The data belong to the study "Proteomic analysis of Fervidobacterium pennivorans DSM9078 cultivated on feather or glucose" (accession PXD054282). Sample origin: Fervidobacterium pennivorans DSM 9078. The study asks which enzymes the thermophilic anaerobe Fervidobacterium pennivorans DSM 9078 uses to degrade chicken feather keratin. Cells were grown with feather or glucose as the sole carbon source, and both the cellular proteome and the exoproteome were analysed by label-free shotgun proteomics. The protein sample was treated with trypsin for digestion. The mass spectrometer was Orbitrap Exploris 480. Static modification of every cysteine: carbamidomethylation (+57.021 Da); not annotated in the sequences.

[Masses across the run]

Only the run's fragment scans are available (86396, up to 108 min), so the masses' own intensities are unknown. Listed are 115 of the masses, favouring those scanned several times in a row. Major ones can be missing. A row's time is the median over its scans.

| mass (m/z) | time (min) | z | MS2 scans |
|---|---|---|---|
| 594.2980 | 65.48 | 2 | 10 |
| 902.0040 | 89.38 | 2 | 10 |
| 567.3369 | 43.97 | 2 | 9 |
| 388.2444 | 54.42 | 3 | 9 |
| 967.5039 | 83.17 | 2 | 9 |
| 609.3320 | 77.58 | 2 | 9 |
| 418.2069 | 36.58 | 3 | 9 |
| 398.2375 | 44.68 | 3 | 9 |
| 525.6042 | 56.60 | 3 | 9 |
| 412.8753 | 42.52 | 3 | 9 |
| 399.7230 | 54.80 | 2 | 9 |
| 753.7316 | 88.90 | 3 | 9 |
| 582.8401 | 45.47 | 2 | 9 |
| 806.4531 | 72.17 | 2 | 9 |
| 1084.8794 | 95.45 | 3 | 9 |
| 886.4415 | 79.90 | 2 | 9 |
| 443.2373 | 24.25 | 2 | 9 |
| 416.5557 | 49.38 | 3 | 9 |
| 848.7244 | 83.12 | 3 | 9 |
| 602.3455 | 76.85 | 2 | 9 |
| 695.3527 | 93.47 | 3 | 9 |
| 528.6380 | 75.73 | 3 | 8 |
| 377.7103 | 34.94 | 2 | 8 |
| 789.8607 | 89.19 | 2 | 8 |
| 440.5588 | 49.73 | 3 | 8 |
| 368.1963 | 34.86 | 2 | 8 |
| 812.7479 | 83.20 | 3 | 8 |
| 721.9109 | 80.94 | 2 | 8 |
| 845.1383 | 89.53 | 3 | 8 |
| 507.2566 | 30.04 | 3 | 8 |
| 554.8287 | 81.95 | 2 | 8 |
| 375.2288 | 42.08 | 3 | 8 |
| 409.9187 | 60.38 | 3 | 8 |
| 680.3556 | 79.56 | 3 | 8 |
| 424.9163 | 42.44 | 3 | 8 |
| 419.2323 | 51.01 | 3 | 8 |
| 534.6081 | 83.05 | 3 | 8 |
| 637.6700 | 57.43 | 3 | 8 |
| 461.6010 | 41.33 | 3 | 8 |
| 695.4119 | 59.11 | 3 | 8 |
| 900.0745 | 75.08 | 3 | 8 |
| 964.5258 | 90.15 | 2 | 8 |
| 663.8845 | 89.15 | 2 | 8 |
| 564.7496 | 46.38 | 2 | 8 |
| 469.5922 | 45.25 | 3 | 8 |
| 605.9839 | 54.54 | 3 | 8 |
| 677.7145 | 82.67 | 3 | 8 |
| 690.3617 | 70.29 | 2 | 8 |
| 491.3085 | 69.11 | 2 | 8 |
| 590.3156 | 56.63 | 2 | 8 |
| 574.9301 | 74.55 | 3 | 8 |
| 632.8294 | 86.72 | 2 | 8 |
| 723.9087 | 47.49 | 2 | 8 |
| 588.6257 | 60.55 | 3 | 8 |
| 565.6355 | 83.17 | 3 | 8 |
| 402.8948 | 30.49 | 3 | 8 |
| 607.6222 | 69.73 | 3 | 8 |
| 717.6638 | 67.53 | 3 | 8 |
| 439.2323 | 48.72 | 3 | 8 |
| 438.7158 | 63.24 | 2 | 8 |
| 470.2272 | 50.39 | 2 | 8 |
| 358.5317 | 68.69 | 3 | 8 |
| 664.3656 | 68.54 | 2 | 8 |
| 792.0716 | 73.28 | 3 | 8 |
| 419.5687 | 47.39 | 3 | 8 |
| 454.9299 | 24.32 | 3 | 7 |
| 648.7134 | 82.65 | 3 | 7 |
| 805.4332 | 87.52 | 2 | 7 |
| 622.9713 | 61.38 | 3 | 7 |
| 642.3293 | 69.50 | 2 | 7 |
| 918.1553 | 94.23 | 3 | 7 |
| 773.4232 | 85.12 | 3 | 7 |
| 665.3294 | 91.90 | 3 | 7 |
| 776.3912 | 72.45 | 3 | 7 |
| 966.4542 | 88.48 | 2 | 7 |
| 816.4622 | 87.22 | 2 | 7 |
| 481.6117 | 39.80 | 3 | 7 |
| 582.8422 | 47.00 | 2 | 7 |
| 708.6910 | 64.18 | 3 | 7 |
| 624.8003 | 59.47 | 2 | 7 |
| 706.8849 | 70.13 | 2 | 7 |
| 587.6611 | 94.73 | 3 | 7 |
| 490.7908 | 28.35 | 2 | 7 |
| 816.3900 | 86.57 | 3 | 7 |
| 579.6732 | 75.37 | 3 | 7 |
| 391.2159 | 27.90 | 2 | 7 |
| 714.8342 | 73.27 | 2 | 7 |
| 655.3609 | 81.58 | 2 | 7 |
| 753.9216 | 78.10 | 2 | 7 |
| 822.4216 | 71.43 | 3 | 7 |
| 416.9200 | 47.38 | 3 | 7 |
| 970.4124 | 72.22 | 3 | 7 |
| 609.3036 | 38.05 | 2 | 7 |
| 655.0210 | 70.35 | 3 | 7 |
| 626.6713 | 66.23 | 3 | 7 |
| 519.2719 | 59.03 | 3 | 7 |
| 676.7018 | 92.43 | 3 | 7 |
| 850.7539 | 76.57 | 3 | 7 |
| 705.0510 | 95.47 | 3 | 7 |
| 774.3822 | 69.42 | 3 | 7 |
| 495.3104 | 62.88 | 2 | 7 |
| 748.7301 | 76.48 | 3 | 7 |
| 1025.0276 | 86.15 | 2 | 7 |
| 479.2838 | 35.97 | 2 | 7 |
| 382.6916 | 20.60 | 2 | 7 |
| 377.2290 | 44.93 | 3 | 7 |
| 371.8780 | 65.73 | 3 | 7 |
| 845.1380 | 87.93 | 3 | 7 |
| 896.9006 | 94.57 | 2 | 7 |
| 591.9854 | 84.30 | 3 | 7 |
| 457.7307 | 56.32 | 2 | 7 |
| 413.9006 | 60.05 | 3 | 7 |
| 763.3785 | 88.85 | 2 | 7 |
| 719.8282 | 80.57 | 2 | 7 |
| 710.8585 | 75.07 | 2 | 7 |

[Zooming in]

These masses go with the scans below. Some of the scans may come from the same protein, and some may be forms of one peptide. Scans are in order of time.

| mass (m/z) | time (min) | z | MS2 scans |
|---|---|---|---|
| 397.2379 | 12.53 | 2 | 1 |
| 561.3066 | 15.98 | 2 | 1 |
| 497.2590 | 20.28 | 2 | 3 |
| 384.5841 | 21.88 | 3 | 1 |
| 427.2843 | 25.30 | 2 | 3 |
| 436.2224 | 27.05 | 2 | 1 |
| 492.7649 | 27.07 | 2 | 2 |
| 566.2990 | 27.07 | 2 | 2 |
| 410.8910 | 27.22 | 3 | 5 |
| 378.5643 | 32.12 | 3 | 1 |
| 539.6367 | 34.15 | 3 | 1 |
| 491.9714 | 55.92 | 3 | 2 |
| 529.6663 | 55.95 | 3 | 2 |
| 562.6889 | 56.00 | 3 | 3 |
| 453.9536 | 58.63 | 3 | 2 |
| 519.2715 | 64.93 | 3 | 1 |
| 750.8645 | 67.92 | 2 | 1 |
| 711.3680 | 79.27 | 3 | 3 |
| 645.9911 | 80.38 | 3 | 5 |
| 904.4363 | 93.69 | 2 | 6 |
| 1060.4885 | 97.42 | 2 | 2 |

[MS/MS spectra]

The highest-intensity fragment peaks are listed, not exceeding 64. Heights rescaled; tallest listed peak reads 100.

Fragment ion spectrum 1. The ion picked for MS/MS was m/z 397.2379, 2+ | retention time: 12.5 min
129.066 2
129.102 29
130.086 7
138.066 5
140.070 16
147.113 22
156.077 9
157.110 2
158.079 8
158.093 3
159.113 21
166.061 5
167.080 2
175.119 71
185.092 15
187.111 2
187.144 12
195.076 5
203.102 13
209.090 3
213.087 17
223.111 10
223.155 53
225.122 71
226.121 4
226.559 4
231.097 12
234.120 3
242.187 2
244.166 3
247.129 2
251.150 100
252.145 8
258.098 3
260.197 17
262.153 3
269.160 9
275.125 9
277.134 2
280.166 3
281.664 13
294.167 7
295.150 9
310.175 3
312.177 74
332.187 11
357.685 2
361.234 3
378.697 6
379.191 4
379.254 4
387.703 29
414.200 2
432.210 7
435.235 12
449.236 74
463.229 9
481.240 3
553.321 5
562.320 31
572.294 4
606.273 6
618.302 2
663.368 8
Call: none found

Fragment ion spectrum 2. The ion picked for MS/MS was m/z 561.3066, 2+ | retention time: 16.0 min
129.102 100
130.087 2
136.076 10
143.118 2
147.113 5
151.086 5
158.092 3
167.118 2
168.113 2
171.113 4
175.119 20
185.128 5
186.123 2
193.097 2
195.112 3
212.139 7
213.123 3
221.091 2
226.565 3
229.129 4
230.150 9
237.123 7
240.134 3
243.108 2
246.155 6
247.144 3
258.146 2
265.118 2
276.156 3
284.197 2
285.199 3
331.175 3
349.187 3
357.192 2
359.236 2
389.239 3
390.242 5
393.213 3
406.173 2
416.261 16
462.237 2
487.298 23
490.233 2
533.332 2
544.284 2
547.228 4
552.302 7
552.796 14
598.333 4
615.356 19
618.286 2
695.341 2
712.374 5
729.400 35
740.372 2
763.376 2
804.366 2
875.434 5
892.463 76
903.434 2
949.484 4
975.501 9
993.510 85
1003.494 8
Call: KTYNQAGIAR (0.99)
Peak labels: 136.076 -> Y immonium, 143.118 -> internal-GI-CO, 158.092 -> y_1-NH3, 171.113 -> internal-GI, 175.119 -> y_1, 185.128 -> internal-IA, 212.139 -> b_2-H2O, 213.123 -> b_2-NH3, 229.129 -> y_2-NH3, 230.150 -> b_2, 237.123 -> internal-TY-CO, 243.108 -> internal-NQ, 246.155 -> y_2, 265.118 -> internal-TY, 359.236 -> y_3, 393.213 -> b_3, 406.173 -> internal-YNQ, 416.261 -> y_4, 487.298 -> y_5, 490.233 -> b_4-NH3, 552.302 -> parent-H2O++, 552.796 -> parent-NH3++, 598.333 -> y_6-NH3, 615.356 -> y_6, 618.286 -> b_5-NH3, 712.374 -> y_7-NH3, 729.400 -> y_7, 763.376 -> b_7, 875.434 -> y_8-NH3, 892.463 -> y_8, 975.501 -> y_9-H2O, 993.510 -> y_9

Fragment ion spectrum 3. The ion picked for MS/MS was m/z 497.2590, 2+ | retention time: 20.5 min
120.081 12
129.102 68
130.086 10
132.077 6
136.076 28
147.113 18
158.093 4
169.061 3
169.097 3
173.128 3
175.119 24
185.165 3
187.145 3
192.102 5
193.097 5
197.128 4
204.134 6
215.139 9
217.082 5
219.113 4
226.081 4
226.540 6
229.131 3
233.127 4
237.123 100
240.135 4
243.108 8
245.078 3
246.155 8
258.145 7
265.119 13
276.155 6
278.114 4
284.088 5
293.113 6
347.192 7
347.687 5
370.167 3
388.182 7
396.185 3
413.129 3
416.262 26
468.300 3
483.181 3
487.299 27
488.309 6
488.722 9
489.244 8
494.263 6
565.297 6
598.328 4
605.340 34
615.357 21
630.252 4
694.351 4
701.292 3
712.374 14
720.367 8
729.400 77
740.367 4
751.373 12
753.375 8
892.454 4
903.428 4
Against scan 2, this peptide measures about 128.10 Da lighter. Recurring here: scan 2's y_1, y_2, y_4, y_5, y_6 and y_7. Moved by the same mass: that scan's b_3 to 265.119 (b_2 here).
Call: TYNQAGIAR (0.99)
Peak labels: 136.076 -> Y immonium, 158.093 -> y_1-NH3, 175.119 -> y_1, 229.131 -> y_2-NH3, 237.123 -> a_2, 243.108 -> internal-NQ, 246.155 -> y_2, 265.119 -> b_2, 278.114 -> internal-YN, 416.262 -> y_4, 487.299 -> y_5, 598.328 -> y_6-NH3, 615.357 -> y_6, 712.374 -> y_7-NH3, 729.400 -> y_7

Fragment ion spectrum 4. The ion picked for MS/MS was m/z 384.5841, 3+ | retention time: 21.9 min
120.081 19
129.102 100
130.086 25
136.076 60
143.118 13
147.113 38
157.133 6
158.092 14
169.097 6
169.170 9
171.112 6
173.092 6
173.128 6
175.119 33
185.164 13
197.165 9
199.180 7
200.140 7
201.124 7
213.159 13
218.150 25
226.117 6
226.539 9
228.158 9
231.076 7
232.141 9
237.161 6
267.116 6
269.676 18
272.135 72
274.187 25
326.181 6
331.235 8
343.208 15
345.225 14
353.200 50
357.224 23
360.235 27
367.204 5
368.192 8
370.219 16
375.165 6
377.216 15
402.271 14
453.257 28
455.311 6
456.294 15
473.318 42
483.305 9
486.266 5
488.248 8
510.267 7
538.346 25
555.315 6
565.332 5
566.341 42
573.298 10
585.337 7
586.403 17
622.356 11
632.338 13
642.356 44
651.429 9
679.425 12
Call: AARPGILIGRK (0.99)
Peak labels: 129.102 -> y_1-H2O, 130.086 -> y_1-NH3, 147.113 -> y_1, 237.161 -> y_4++, 343.208 -> y_3-NH3, 360.235 -> y_3, 453.257 -> b_5, 455.311 -> y_4-H2O, 456.294 -> y_4-NH3, 473.318 -> y_4, 538.346 -> a_6, 566.341 -> b_6, 586.403 -> y_5, 651.429 -> a_7, 679.425 -> b_7

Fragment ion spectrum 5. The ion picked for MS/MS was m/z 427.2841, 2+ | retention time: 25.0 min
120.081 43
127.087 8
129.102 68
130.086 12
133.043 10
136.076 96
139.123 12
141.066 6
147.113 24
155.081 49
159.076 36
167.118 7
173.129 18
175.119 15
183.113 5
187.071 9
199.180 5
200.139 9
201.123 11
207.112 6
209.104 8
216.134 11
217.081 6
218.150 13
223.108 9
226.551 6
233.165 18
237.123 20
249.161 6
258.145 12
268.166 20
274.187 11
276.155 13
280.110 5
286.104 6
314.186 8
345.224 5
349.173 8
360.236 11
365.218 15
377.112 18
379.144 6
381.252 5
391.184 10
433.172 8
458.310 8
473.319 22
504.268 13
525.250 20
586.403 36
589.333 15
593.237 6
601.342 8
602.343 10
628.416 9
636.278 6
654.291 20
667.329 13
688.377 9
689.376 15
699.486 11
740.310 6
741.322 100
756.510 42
Compared with scan 4, this peptide measures about 298.18 Da lighter. Shared peaks include scan 4's y_1, y_3, y_4 and y_5. Moved by the same mass: scan 4's b_5 to 155.081 (b_2 here), b_6 to 268.166 (b_3 here), b_7 to 381.252 (b_4 here).
Call: PGILIGRK (0.99)
Peak labels: 127.087 -> a_2, 129.102 -> y_1-H2O, 130.086 -> y_1-NH3, 147.113 -> y_1, 155.081 -> b_2, 268.166 -> b_3, 345.224 -> b_7-H2O++, 360.236 -> y_3, 381.252 -> b_4, 473.319 -> y_4, 586.403 -> y_5, 699.486 -> y_6, 756.510 -> y_7

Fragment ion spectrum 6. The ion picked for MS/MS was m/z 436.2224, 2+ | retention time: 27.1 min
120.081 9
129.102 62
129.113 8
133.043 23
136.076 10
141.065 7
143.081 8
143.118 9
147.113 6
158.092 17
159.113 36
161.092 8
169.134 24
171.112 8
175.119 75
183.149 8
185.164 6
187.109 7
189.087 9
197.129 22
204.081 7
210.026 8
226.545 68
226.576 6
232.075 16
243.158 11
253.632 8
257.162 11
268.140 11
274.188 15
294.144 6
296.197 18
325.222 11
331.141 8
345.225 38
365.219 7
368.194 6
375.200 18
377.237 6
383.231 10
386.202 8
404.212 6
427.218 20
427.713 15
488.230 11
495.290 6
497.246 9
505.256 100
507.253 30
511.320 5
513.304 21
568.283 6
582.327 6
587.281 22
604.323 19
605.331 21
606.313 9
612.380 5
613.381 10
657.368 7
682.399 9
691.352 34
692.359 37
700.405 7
Call: QRPDAER (0.85) / another sequence or form (0.15)
Peak labels: 129.113 -> R immonium, 158.092 -> y_1-NH3, 175.119 -> y_1, 268.140 -> b_2-NH3, 294.144 -> y_5++, 375.200 -> y_3, 427.218 -> parent-H2O++, 427.713 -> parent-NH3++, 497.246 -> b_4, 568.283 -> b_5, 587.281 -> y_5

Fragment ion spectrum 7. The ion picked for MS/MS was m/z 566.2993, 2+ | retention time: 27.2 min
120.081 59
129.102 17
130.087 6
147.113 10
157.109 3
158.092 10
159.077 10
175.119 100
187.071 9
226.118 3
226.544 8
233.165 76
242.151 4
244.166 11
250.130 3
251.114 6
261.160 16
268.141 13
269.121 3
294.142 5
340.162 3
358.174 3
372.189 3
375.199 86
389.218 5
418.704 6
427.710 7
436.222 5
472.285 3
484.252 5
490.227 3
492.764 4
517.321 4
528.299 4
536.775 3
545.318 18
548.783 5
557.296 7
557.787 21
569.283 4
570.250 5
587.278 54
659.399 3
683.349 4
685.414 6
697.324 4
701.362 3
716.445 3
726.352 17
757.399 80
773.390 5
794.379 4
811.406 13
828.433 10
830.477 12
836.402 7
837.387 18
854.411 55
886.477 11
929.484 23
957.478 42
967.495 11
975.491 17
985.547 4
Compared with scan 6, the neutral mass is about 260.15 Da heavier. Shared peaks include that scan's y_1, y_3, y_5 and y_5++. Shifted by that mass: scan 6's b_4 to 757.399 (b_6 here), b_5 to 828.433 (b_7 here).
Call: FIQRPDAER (0.99)
Peak labels: 120.081 -> F immonium, 157.109 -> y_1-H2O, 158.092 -> y_1-NH3, 159.077 -> internal-DA-CO, 175.119 -> y_1, 187.071 -> internal-DA, 233.165 -> a_2, 242.151 -> internal-IQ, 261.160 -> b_2, 294.142 -> y_5++, 358.174 -> y_3-NH3, 372.189 -> y_6++, 375.199 -> y_3, 389.218 -> b_3, 427.710 -> y_7-NH3++, 436.222 -> y_7++, 484.252 -> y_8-NH3++, 490.227 -> y_4, 492.764 -> y_8++, 517.321 -> a_4, 545.318 -> b_4, 557.296 -> parent-H2O++, 557.787 -> parent-NH3++, 570.250 -> y_5-NH3, 587.278 -> y_5, 726.352 -> y_6-NH3, 757.399 -> b_6, 811.406 -> b_7-NH3, 828.433 -> b_7, 854.411 -> y_7-NH3, 929.484 -> a_8, 957.478 -> b_8, 967.495 -> y_8-NH3

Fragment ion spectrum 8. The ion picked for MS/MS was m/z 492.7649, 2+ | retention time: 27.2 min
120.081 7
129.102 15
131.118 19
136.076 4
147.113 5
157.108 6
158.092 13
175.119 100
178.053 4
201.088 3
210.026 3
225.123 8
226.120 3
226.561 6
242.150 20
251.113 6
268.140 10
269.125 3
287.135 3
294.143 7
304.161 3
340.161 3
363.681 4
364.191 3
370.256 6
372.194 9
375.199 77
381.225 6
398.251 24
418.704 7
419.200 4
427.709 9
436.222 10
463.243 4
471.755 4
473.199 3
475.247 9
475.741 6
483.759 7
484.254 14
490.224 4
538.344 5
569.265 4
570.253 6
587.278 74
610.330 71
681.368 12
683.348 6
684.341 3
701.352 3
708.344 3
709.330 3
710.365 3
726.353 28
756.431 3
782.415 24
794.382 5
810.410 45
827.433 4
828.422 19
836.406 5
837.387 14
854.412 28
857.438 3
Compared with scan 6, the neutral mass is about 113.09 Da heavier. Shared peaks include scan 6's y_1, y_3, y_5 and y_5++. Shifted by that mass: scan 6's b_4 to 610.330 (b_5 here), b_5 to 681.368 (b_6 here).
Call: IQRPDAER (0.99)
Peak labels: 157.108 -> y_1-H2O, 158.092 -> y_1-NH3, 175.119 -> y_1, 201.088 -> internal-AE, 225.123 -> b_2-NH3, 242.150 -> b_2, 287.135 -> y_2-NH3, 294.143 -> y_5++, 304.161 -> y_2, 363.681 -> y_6-NH3++, 370.256 -> a_3, 372.194 -> y_6++, 375.199 -> y_3, 381.225 -> b_3-NH3, 398.251 -> b_3, 427.709 -> y_7-NH3++, 436.222 -> y_7++, 473.199 -> y_4-NH3, 483.759 -> parent-H2O++, 484.254 -> parent-NH3++, 490.224 -> y_4, 569.265 -> y_5-H2O, 570.253 -> y_5-NH3, 587.278 -> y_5, 610.330 -> b_5, 681.368 -> b_6, 726.353 -> y_6-NH3, 782.415 -> a_7, 810.410 -> b_7, 854.412 -> y_7-NH3

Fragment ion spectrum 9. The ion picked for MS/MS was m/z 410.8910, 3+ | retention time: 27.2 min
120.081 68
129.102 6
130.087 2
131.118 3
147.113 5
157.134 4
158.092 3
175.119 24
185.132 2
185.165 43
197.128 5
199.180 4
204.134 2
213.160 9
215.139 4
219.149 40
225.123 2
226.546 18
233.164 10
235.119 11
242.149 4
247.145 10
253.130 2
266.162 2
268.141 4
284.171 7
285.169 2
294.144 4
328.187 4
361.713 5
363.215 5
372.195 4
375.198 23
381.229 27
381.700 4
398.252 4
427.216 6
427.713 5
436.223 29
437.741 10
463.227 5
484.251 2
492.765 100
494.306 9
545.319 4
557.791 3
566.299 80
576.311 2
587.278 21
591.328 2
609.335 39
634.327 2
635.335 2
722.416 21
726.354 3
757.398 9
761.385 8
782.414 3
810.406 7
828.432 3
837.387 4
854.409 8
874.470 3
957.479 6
Compared with scan 7, this peptide measures about 99.07 Da heavier. Shared peaks include scan 7's y_1, y_3, y_5, y_5++, y_6++, y_7++ and y_8++.
Call: VFIQRPDAER (0.99)
Peak labels: 120.081 -> F immonium, 158.092 -> y_1-NH3, 175.119 -> y_1, 219.149 -> a_2, 242.149 -> internal-IQ, 247.145 -> b_2, 285.169 -> internal-QR, 294.144 -> y_5++, 372.195 -> y_6++, 375.198 -> y_3, 398.252 -> internal-IQR, 427.216 -> y_7-H2O++, 427.713 -> y_7-NH3++, 436.223 -> y_7++, 484.251 -> y_8-NH3++, 492.765 -> y_8++, 545.319 -> internal-FIQR, 557.791 -> y_9-NH3++, 566.299 -> y_9++, 587.278 -> y_5, 726.354 -> y_6-NH3, 854.409 -> y_7-NH3
Probably co-isolated: VLDLPHK, 2+, precursor 411.25. Ions: 147.113 -> y_1, 213.160 -> b_2, 284.171 -> y_2, 328.187 -> b_3, 494.306 -> y_4, 609.335 -> y_5, 722.416 -> y_6

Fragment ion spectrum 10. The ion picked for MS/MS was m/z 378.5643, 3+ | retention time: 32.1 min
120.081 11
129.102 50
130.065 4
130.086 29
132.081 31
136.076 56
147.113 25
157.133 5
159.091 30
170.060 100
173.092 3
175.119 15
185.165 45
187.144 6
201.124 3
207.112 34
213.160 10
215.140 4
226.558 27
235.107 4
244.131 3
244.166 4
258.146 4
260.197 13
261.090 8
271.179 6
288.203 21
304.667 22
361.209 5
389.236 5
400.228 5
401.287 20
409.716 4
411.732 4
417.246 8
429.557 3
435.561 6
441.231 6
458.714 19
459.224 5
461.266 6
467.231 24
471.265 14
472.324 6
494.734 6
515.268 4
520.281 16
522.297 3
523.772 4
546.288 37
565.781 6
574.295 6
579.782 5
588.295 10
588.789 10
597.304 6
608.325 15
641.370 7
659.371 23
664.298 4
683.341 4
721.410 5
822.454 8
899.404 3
Call: VLVTIHAARPG (0.98)
Peak labels: 173.092 -> y_2, 185.165 -> a_2, 213.160 -> b_2, 304.667 -> y_6++, 361.209 -> y_7++, 400.228 -> y_4, 411.732 -> y_8++, 461.266 -> y_9++, 471.265 -> y_5, 608.325 -> y_6, 721.410 -> y_7, 822.454 -> y_8

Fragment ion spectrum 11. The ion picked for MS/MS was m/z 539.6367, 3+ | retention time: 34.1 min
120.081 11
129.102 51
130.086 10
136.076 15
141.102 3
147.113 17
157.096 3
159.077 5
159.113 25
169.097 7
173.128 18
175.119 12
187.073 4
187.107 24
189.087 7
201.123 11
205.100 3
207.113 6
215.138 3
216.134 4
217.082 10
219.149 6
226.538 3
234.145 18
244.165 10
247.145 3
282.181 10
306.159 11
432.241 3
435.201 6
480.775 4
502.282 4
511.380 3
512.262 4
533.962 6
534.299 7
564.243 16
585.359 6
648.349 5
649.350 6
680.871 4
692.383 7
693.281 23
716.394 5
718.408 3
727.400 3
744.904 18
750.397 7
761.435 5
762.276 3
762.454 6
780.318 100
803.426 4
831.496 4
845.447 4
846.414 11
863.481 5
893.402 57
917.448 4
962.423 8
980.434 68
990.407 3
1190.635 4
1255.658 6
Call: KGAGITELRQSLESK (0.99)
Peak labels: 120.081 -> b_3-H2O++, 129.102 -> y_1-H2O, 130.086 -> y_1-NH3, 147.113 -> y_1, 169.097 -> b_2-NH3, 216.134 -> y_2-H2O, 234.145 -> y_2, 480.775 -> y_8++, 533.962 -> parent-NH3+++, 534.299 -> parent-NH3+++ iso1, 680.871 -> y_12++, 692.383 -> b_13++, 716.394 -> y_13++, 744.904 -> y_14++, 1190.635 -> y_10

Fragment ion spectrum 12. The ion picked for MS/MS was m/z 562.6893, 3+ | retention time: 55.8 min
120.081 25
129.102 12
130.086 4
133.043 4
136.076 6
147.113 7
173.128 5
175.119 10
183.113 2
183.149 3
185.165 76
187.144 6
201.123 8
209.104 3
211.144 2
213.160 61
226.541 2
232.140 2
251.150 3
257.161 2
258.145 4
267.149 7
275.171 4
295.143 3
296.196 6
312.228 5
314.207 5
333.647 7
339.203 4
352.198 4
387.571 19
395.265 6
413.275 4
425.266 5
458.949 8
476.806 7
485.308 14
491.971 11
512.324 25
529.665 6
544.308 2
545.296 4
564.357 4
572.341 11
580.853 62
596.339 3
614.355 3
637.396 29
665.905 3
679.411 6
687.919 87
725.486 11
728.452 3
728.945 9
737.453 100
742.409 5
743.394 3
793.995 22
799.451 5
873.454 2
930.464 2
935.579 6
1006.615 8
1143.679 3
Compared with scan 10, this peptide measures about 552.38 Da heavier. Recurring here: that scan's b_2. Shifted by that mass, divided by the ion's charge: scan 10's y_6++ to 580.853 (y_11++ here), y_7++ to 637.396 (y_12++ here), y_8++ to 687.919 (y_13++ here), y_9++ to 737.453 (y_14++ here).
Call: VLVTIHAARPGILIGR (0.99)
Peak labels: 173.128 -> internal-VT-CO, 175.119 -> y_1, 183.113 -> internal-VT-H2O, 185.165 -> a_2, 201.123 -> internal-VT, 209.104 -> internal-HA, 213.160 -> b_2, 232.140 -> y_2, 251.150 -> internal-IH, 296.196 -> internal-LVT-H2O, 312.228 -> b_3, 314.207 -> internal-LVT, 352.198 -> internal-TIH, 395.265 -> b_4-H2O, 413.275 -> b_4, 458.949 -> y_13+++, 476.806 -> y_9++, 491.971 -> y_14+++, 512.324 -> y_10++, 529.665 -> y_15+++, 572.341 -> y_11-NH3++, 580.853 -> y_11++, 637.396 -> y_12++, 679.411 -> y_13-NH3++, 687.919 -> y_13++, 728.452 -> y_14-H2O++, 728.945 -> y_14-NH3++, 737.453 -> y_14++, 793.995 -> y_15++, 935.579 -> y_9-NH3, 1006.615 -> y_10-NH3, 1143.679 -> y_11-NH3

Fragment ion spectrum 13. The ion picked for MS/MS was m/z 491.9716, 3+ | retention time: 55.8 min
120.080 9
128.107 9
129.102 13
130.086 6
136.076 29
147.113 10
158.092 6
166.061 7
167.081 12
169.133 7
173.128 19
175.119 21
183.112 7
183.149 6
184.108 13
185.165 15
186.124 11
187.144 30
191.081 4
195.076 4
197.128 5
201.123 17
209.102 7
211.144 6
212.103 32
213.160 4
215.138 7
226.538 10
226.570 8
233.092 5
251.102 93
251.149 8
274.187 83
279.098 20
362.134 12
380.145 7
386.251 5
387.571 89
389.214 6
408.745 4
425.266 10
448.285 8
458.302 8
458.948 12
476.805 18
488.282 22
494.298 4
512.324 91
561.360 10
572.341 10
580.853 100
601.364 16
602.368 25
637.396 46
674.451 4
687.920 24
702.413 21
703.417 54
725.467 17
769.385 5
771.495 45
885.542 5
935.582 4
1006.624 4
Relative to scan 12, the neutral mass is about 212.15 Da lighter. Recurring here: that scan's y_1, y_9++, y_10++, y_11++, y_12++, y_13++ and y_13+++. Moved by the same mass: that scan's b_4 to 201.123 (b_2 here).
Call: VTIHAARPGILIGR (0.99)
Peak labels: 158.092 -> y_1-NH3, 173.128 -> a_2, 175.119 -> y_1, 183.112 -> b_2-H2O, 201.123 -> b_2, 387.571 -> y_11+++, 425.266 -> y_12+++, 458.948 -> y_13+++, 476.805 -> y_9++, 512.324 -> y_10++, 572.341 -> y_11-NH3++, 580.853 -> y_11++, 637.396 -> y_12++, 687.920 -> y_13++, 725.467 -> y_7, 935.582 -> y_9-NH3

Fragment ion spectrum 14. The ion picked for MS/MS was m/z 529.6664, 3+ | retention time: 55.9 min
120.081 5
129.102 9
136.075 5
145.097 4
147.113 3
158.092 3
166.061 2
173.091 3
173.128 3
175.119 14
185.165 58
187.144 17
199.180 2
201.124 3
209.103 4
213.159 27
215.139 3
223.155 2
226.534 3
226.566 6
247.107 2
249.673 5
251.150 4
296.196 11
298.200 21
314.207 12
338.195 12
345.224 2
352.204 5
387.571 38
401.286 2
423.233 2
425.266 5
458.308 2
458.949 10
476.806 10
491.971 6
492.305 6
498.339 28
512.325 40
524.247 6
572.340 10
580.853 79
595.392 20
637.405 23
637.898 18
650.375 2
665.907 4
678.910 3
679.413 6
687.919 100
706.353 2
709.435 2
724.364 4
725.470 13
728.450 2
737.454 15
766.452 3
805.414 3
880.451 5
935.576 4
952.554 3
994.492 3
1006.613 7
Compared with scan 12, this peptide measures about 99.07 Da lighter. The peaks in common include scan 12's y_1, y_9++, y_10++, y_11++, y_13++, y_13+++, y_14++ and y_14+++. Shifted by that mass: scan 12's b_3 to 213.159 (b_2 here), b_4 to 314.207 (b_3 here).
Call: LVTIHAARPGILIGR (0.99)
Peak labels: 158.092 -> y_1-NH3, 173.128 -> internal-VT-CO, 175.119 -> y_1, 185.165 -> a_2, 187.144 -> internal-TI-CO, 201.124 -> internal-VT, 209.103 -> internal-HA, 213.159 -> b_2, 215.139 -> internal-TI, 223.155 -> internal-IH-CO, 251.150 -> internal-IH, 296.196 -> b_3-H2O, 314.207 -> b_3, 345.224 -> y_3, 423.233 -> internal-TIHA, 425.266 -> y_12+++, 458.308 -> y_4, 458.949 -> y_13+++, 476.806 -> y_9++, 491.971 -> y_14+++, 492.305 -> y_14+++ iso1, 512.325 -> y_10++, 572.340 -> y_11-NH3++, 580.853 -> y_11++, 678.910 -> y_13-H2O++, 679.413 -> y_13-NH3++, 687.919 -> y_13++, 725.470 -> y_7, 728.450 -> y_14-H2O++, 737.454 -> y_14++, 935.576 -> y_9-NH3, 1006.613 -> y_10-NH3

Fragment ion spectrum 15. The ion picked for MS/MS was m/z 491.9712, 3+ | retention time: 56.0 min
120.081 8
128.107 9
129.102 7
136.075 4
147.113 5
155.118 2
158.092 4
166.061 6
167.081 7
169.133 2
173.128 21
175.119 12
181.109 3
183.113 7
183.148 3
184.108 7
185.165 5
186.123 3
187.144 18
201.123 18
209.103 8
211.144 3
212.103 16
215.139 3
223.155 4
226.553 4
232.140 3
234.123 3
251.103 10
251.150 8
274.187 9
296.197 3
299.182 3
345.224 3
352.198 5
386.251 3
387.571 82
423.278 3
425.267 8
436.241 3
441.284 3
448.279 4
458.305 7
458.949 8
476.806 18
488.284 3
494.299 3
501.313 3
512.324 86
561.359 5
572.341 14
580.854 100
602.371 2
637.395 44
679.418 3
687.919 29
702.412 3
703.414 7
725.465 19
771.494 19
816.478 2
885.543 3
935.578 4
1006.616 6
The same precursor as scan 13 and at about the same time. Recurring here: scan 13's y_9++, y_10++, y_11++, y_11+++, y_12++, y_12+++, y_13++ and y_13+++.
Call: VTIHAARPGILIGR (0.99)
Peak labels: 158.092 -> y_1-NH3, 173.128 -> a_2, 175.119 -> y_1, 181.109 -> internal-HA-CO, 183.113 -> b_2-H2O, 187.144 -> internal-TI-CO, 201.123 -> b_2, 209.103 -> internal-HA, 215.139 -> internal-TI, 223.155 -> internal-IH-CO, 232.140 -> y_2, 251.150 -> internal-IH, 296.197 -> b_3-H2O, 299.182 -> internal-AAR, 345.224 -> y_3, 352.198 -> internal-TIH, 387.571 -> y_11+++, 425.267 -> y_12+++, 436.241 -> internal-HAAR, 441.284 -> y_8++, 458.305 -> y_4, 458.949 -> y_13+++, 476.806 -> y_9++, 512.324 -> y_10++, 572.341 -> y_11-NH3++, 580.854 -> y_11++, 637.395 -> y_12++, 687.919 -> y_13++, 725.465 -> y_7, 935.578 -> y_9-NH3, 1006.616 -> y_10-NH3

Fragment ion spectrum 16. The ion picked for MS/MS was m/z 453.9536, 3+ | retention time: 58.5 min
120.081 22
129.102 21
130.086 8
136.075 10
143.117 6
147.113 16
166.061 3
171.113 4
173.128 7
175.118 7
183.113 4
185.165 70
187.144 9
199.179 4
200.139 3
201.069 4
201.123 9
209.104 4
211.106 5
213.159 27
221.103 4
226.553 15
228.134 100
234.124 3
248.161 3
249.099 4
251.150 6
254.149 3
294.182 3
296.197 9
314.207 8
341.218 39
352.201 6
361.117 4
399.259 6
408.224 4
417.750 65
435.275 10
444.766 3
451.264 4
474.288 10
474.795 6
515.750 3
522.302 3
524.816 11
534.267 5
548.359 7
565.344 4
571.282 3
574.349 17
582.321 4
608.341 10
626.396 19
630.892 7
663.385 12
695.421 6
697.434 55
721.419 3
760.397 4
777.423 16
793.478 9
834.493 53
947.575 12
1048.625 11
Relative to scan 10, the neutral mass is about 226.17 Da heavier. The peaks in common include scan 10's b_2. Moved by the same mass, divided by the ion's charge: scan 10's y_2 to 399.259 (y_4 here), y_4 to 626.396 (y_6 here), y_5 to 697.434 (y_7 here), y_6 to 834.493 (y_8 here), y_6++ to 417.750 (y_8++ here).
Call: VLVTIHAARPGIL (0.99)
Peak labels: 143.117 -> internal-GI-CO, 171.113 -> internal-GI, 173.128 -> internal-VT-CO, 183.113 -> internal-VT-H2O, 185.165 -> a_2, 201.123 -> internal-VT, 209.104 -> internal-HA, 213.159 -> b_2, 251.150 -> internal-IH, 296.197 -> internal-LVT-H2O, 314.207 -> internal-LVT, 399.259 -> y_4, 417.750 -> y_8++, 451.264 -> internal-VTIH, 474.288 -> y_9++, 524.816 -> y_10++, 565.344 -> y_11-H2O++, 574.349 -> y_11++, 626.396 -> y_6, 630.892 -> y_12++, 697.434 -> y_7, 834.493 -> y_8, 947.575 -> y_9, 1048.625 -> y_10

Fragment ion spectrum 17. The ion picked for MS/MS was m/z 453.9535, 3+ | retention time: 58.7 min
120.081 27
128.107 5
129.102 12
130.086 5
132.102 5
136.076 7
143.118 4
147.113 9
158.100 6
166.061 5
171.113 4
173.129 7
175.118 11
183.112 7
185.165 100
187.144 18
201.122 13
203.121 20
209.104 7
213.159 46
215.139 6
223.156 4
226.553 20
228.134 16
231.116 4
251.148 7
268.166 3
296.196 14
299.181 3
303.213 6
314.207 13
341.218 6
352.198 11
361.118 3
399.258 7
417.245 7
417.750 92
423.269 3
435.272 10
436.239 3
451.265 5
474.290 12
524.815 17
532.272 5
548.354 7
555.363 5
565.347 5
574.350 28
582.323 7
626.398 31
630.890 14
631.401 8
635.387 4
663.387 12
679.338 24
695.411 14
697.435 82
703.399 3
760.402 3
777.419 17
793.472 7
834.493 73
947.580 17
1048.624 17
Same precursor as scan 16 and at about the same time. The peaks in common include that scan's y_8, y_8++, y_9, y_9++, y_10, y_10++, y_11++ and y_12++.
Call: VLVTIHAARPGIL (0.99)
Peak labels: 132.102 -> y_1, 143.118 -> internal-GI-CO, 171.113 -> internal-GI, 173.129 -> internal-VT-CO, 183.112 -> internal-VT-H2O, 185.165 -> a_2, 187.144 -> internal-TI-CO, 201.122 -> internal-VT, 209.104 -> internal-HA, 213.159 -> b_2, 215.139 -> internal-TI, 223.156 -> internal-IH-CO, 251.148 -> internal-IH, 268.166 -> internal-PGI, 296.196 -> internal-LVT-H2O, 299.181 -> internal-AAR, 314.207 -> internal-LVT, 352.198 -> internal-TIH, 399.258 -> y_4, 417.750 -> y_8++, 436.239 -> internal-HAAR, 451.265 -> internal-VTIH, 474.290 -> y_9++, 524.815 -> y_10++, 555.363 -> y_5, 565.347 -> y_11-H2O++, 574.350 -> y_11++, 626.398 -> y_6, 630.890 -> y_12++, 697.435 -> y_7, 834.493 -> y_8, 947.580 -> y_9, 1048.624 -> y_10

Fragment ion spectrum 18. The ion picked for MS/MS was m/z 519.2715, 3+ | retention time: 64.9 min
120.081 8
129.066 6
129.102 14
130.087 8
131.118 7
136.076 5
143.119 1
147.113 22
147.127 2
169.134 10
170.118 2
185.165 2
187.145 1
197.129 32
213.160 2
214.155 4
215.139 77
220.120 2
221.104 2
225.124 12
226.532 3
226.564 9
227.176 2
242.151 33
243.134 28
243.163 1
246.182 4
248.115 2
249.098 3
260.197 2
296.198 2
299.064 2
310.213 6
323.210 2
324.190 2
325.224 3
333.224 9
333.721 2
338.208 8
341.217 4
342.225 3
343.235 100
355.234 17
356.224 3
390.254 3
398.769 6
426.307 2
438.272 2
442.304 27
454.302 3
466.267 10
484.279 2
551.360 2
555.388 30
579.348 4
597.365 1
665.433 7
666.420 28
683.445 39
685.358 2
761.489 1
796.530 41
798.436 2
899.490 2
Call: unknown
Seems to contain ions of: EIIQIVPVK, 2+, precursor 519.83. Ions: 147.113 -> y_1, 243.134 -> b_2, 246.182 -> y_2, 343.235 -> y_3, 442.304 -> y_4, 484.279 -> b_4, 555.388 -> y_5, 597.365 -> b_5, 683.445 -> y_6, 796.530 -> y_7

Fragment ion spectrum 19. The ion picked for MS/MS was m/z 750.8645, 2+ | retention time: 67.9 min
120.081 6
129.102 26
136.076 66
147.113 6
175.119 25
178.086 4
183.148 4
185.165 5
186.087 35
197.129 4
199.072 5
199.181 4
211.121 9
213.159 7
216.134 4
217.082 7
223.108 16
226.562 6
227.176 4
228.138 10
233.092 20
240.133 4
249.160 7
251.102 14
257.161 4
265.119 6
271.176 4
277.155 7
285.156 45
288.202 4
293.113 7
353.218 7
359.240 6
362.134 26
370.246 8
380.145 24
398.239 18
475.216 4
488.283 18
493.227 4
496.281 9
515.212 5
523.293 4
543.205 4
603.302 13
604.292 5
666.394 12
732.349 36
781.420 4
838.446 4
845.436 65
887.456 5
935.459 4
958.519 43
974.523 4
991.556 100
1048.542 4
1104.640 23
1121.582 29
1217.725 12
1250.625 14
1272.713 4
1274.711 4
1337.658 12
Call: YSEYLLEDEAIR (0.99)
Peak labels: 136.076 -> Y immonium, 175.119 -> y_1, 199.072 -> internal-SE-H2O, 199.181 -> internal-LL-CO, 217.082 -> internal-SE, 223.108 -> a_2, 227.176 -> internal-LL, 233.092 -> b_2-H2O, 249.160 -> internal-YL-CO, 251.102 -> b_2, 265.119 -> internal-EY-CO, 271.176 -> y_2-NH3, 277.155 -> internal-YL, 288.202 -> y_2, 293.113 -> internal-EY, 359.240 -> y_3, 362.134 -> b_3-H2O, 380.145 -> b_3, 488.283 -> y_4, 493.227 -> internal-SEYL, 515.212 -> a_4, 543.205 -> b_4, 732.349 -> y_6, 845.436 -> y_7, 958.519 -> y_8, 1121.582 -> y_9, 1250.625 -> y_10, 1337.658 -> y_11

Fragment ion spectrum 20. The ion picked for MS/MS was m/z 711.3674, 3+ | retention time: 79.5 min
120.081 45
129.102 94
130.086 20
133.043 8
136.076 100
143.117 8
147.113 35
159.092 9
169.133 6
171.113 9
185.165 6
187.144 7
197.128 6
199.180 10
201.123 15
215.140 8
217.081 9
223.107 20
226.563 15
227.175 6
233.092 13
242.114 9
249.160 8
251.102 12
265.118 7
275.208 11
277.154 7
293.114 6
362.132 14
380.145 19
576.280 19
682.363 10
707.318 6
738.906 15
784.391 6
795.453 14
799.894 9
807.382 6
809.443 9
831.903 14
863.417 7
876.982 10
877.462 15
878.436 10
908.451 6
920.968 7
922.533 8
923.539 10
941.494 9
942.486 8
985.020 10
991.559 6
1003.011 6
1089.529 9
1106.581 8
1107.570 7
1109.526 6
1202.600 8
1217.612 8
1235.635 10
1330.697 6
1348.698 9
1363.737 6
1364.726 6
Call: not identified

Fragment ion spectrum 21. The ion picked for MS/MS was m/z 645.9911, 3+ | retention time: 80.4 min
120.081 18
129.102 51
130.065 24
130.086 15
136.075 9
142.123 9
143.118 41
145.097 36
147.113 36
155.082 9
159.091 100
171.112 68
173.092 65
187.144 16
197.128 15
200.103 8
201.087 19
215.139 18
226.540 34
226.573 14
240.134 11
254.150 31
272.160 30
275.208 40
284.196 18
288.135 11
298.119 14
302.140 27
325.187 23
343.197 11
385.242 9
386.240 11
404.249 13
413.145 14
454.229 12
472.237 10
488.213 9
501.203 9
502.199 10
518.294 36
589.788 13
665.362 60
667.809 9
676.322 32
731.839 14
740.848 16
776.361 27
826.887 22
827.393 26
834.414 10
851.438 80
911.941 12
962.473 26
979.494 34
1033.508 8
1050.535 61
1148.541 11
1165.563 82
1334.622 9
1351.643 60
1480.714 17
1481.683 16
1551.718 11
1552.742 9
Call: LGLTAEWDAQWFNEKK (0.99)
Peak labels: 120.081 -> F immonium, 129.102 -> y_1-H2O, 130.086 -> y_1-NH3, 143.118 -> a_2, 145.097 -> internal-TA-CO, 147.113 -> y_1, 155.082 -> internal-TA-H2O, 159.091 -> W immonium, 171.112 -> b_2, 173.092 -> internal-TA, 187.144 -> internal-LT-CO, 197.128 -> internal-LT-H2O, 200.103 -> internal-AQ, 201.087 -> internal-AE, 215.139 -> internal-LT, 254.150 -> internal-GLT-H2O, 272.160 -> internal-GLT, 275.208 -> y_2, 284.196 -> b_3, 343.197 -> internal-GLTA, 385.242 -> b_4, 386.240 -> y_3-H2O, 404.249 -> y_3, 488.213 -> internal-TAEW, 518.294 -> y_4, 665.362 -> y_5, 667.809 -> y_10-NH3++, 676.322 -> y_10++, 731.839 -> y_11-H2O++, 740.848 -> y_11++, 776.361 -> y_12++, 826.887 -> y_13++, 827.393 -> y_13++ iso1, 834.414 -> y_6-NH3, 851.438 -> y_6, 911.941 -> y_15++, 962.473 -> y_7-NH3, 979.494 -> y_7, 1033.508 -> y_8-NH3, 1050.535 -> y_8, 1148.541 -> y_9-NH3, 1165.563 -> y_9, 1334.622 -> y_10-NH3, 1351.643 -> y_10, 1551.718 -> y_12

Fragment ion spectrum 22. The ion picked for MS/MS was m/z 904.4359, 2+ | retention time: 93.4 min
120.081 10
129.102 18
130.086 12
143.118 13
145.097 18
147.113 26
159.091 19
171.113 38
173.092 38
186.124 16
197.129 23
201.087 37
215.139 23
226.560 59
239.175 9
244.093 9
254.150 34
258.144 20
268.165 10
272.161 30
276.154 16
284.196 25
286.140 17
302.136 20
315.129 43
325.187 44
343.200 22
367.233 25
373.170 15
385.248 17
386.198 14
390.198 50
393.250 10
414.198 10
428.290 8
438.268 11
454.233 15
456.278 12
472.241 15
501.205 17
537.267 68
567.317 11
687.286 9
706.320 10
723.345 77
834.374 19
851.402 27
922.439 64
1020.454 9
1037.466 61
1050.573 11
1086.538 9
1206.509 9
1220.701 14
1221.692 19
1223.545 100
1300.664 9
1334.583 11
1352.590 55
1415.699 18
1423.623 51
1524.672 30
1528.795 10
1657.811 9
Compared with scan 21, this peptide measures about 128.09 Da lighter. Shared peaks include that scan's b_2, b_3, b_4 and y_1. Shifted by that mass: that scan's y_3 to 276.154 (y_2 here), y_4 to 390.198 (y_3 here), y_5 to 537.267 (y_4 here), y_6 to 723.345 (y_5 here), y_7 to 851.402 (y_6 here).
Call: LGLTAEWDAQWFNEK (0.99)
Peak labels: 120.081 -> F immonium, 129.102 -> y_1-H2O, 130.086 -> y_1-NH3, 143.118 -> a_2, 145.097 -> internal-TA-CO, 147.113 -> y_1, 159.091 -> W immonium, 171.113 -> b_2, 173.092 -> internal-TA, 197.129 -> internal-LT-H2O, 201.087 -> internal-AE, 215.139 -> internal-LT, 244.093 -> internal-NE, 254.150 -> internal-GLT-H2O, 258.144 -> y_2-H2O, 272.161 -> internal-GLT, 276.154 -> y_2, 284.196 -> b_3, 302.136 -> internal-TAE, 315.129 -> internal-DAQ, 367.233 -> b_4-H2O, 373.170 -> y_3-NH3, 385.248 -> b_4, 390.198 -> y_3, 438.268 -> b_5-H2O, 456.278 -> b_5, 501.205 -> internal-WDAQ, 537.267 -> y_4, 567.317 -> b_6-H2O, 706.320 -> y_5-NH3, 723.345 -> y_5, 834.374 -> y_6-NH3, 851.402 -> y_6, 922.439 -> y_7, 1037.466 -> y_8, 1206.509 -> y_9-NH3, 1223.545 -> y_9, 1334.583 -> y_10-H2O, 1352.590 -> y_10, 1423.623 -> y_11, 1524.672 -> y_12

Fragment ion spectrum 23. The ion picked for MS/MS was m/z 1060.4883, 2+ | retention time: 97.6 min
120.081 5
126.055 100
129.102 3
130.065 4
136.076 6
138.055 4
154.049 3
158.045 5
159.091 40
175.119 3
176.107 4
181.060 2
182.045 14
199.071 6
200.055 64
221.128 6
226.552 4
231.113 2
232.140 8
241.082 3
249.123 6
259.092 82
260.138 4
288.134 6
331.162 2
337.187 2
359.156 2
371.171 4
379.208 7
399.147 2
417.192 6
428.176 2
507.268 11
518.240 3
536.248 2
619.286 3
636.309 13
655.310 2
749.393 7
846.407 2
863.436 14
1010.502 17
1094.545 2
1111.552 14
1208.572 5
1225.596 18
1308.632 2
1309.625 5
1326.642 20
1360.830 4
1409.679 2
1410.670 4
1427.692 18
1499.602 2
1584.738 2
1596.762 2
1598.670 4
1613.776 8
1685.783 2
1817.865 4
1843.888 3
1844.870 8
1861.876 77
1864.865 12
Call: unidentified

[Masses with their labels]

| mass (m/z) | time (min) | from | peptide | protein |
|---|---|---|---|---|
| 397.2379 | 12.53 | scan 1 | unlabelled | - |
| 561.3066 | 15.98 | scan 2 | KTYNQAGIAR | rpsC |
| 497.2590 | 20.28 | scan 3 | TYNQAGIAR | rpsC |
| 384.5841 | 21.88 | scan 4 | AARPGILIGRK | rpsC |
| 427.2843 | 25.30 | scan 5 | PGILIGRK | rpsC |
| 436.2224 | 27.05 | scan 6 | QRPDAER | rpsC |
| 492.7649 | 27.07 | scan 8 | IQRPDAER | rpsC |
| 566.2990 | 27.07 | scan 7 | FIQRPDAER | rpsC |
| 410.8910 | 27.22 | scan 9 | VFIQRPDAER | rpsC |
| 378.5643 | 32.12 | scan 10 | VLVTIHAARPG | rpsC |
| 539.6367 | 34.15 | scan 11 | KGAGITELRQSLESK | rpsC |
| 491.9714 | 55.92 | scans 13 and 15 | VTIHAARPGILIGR | rpsC |
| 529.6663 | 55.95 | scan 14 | LVTIHAARPGILIGR | rpsC |
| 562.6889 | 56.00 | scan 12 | VLVTIHAARPGILIGR | rpsC |
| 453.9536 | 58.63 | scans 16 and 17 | VLVTIHAARPGIL | rpsC |
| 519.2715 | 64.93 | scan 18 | unlabelled | - |
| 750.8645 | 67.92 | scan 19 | YSEYLLEDEAIR | rpsC |
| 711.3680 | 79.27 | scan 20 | unlabelled | - |
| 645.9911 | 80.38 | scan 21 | LGLTAEWDAQWFNEKK | rpsC |
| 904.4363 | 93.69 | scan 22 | LGLTAEWDAQWFNEK | rpsC |
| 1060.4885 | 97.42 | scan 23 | unlabelled | - |

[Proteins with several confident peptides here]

- Scans 2, 3, 4, 5, 6, 7, 8, 9, 10, 11, 12, 13, 14, 15, 16, 17, 19, 21 and 22: 17 peptides of Small ribosomal subunit protein uS3 (rpsC, H9UD91). These scans cover residues 12-39 and 44-94 of its 209 residues.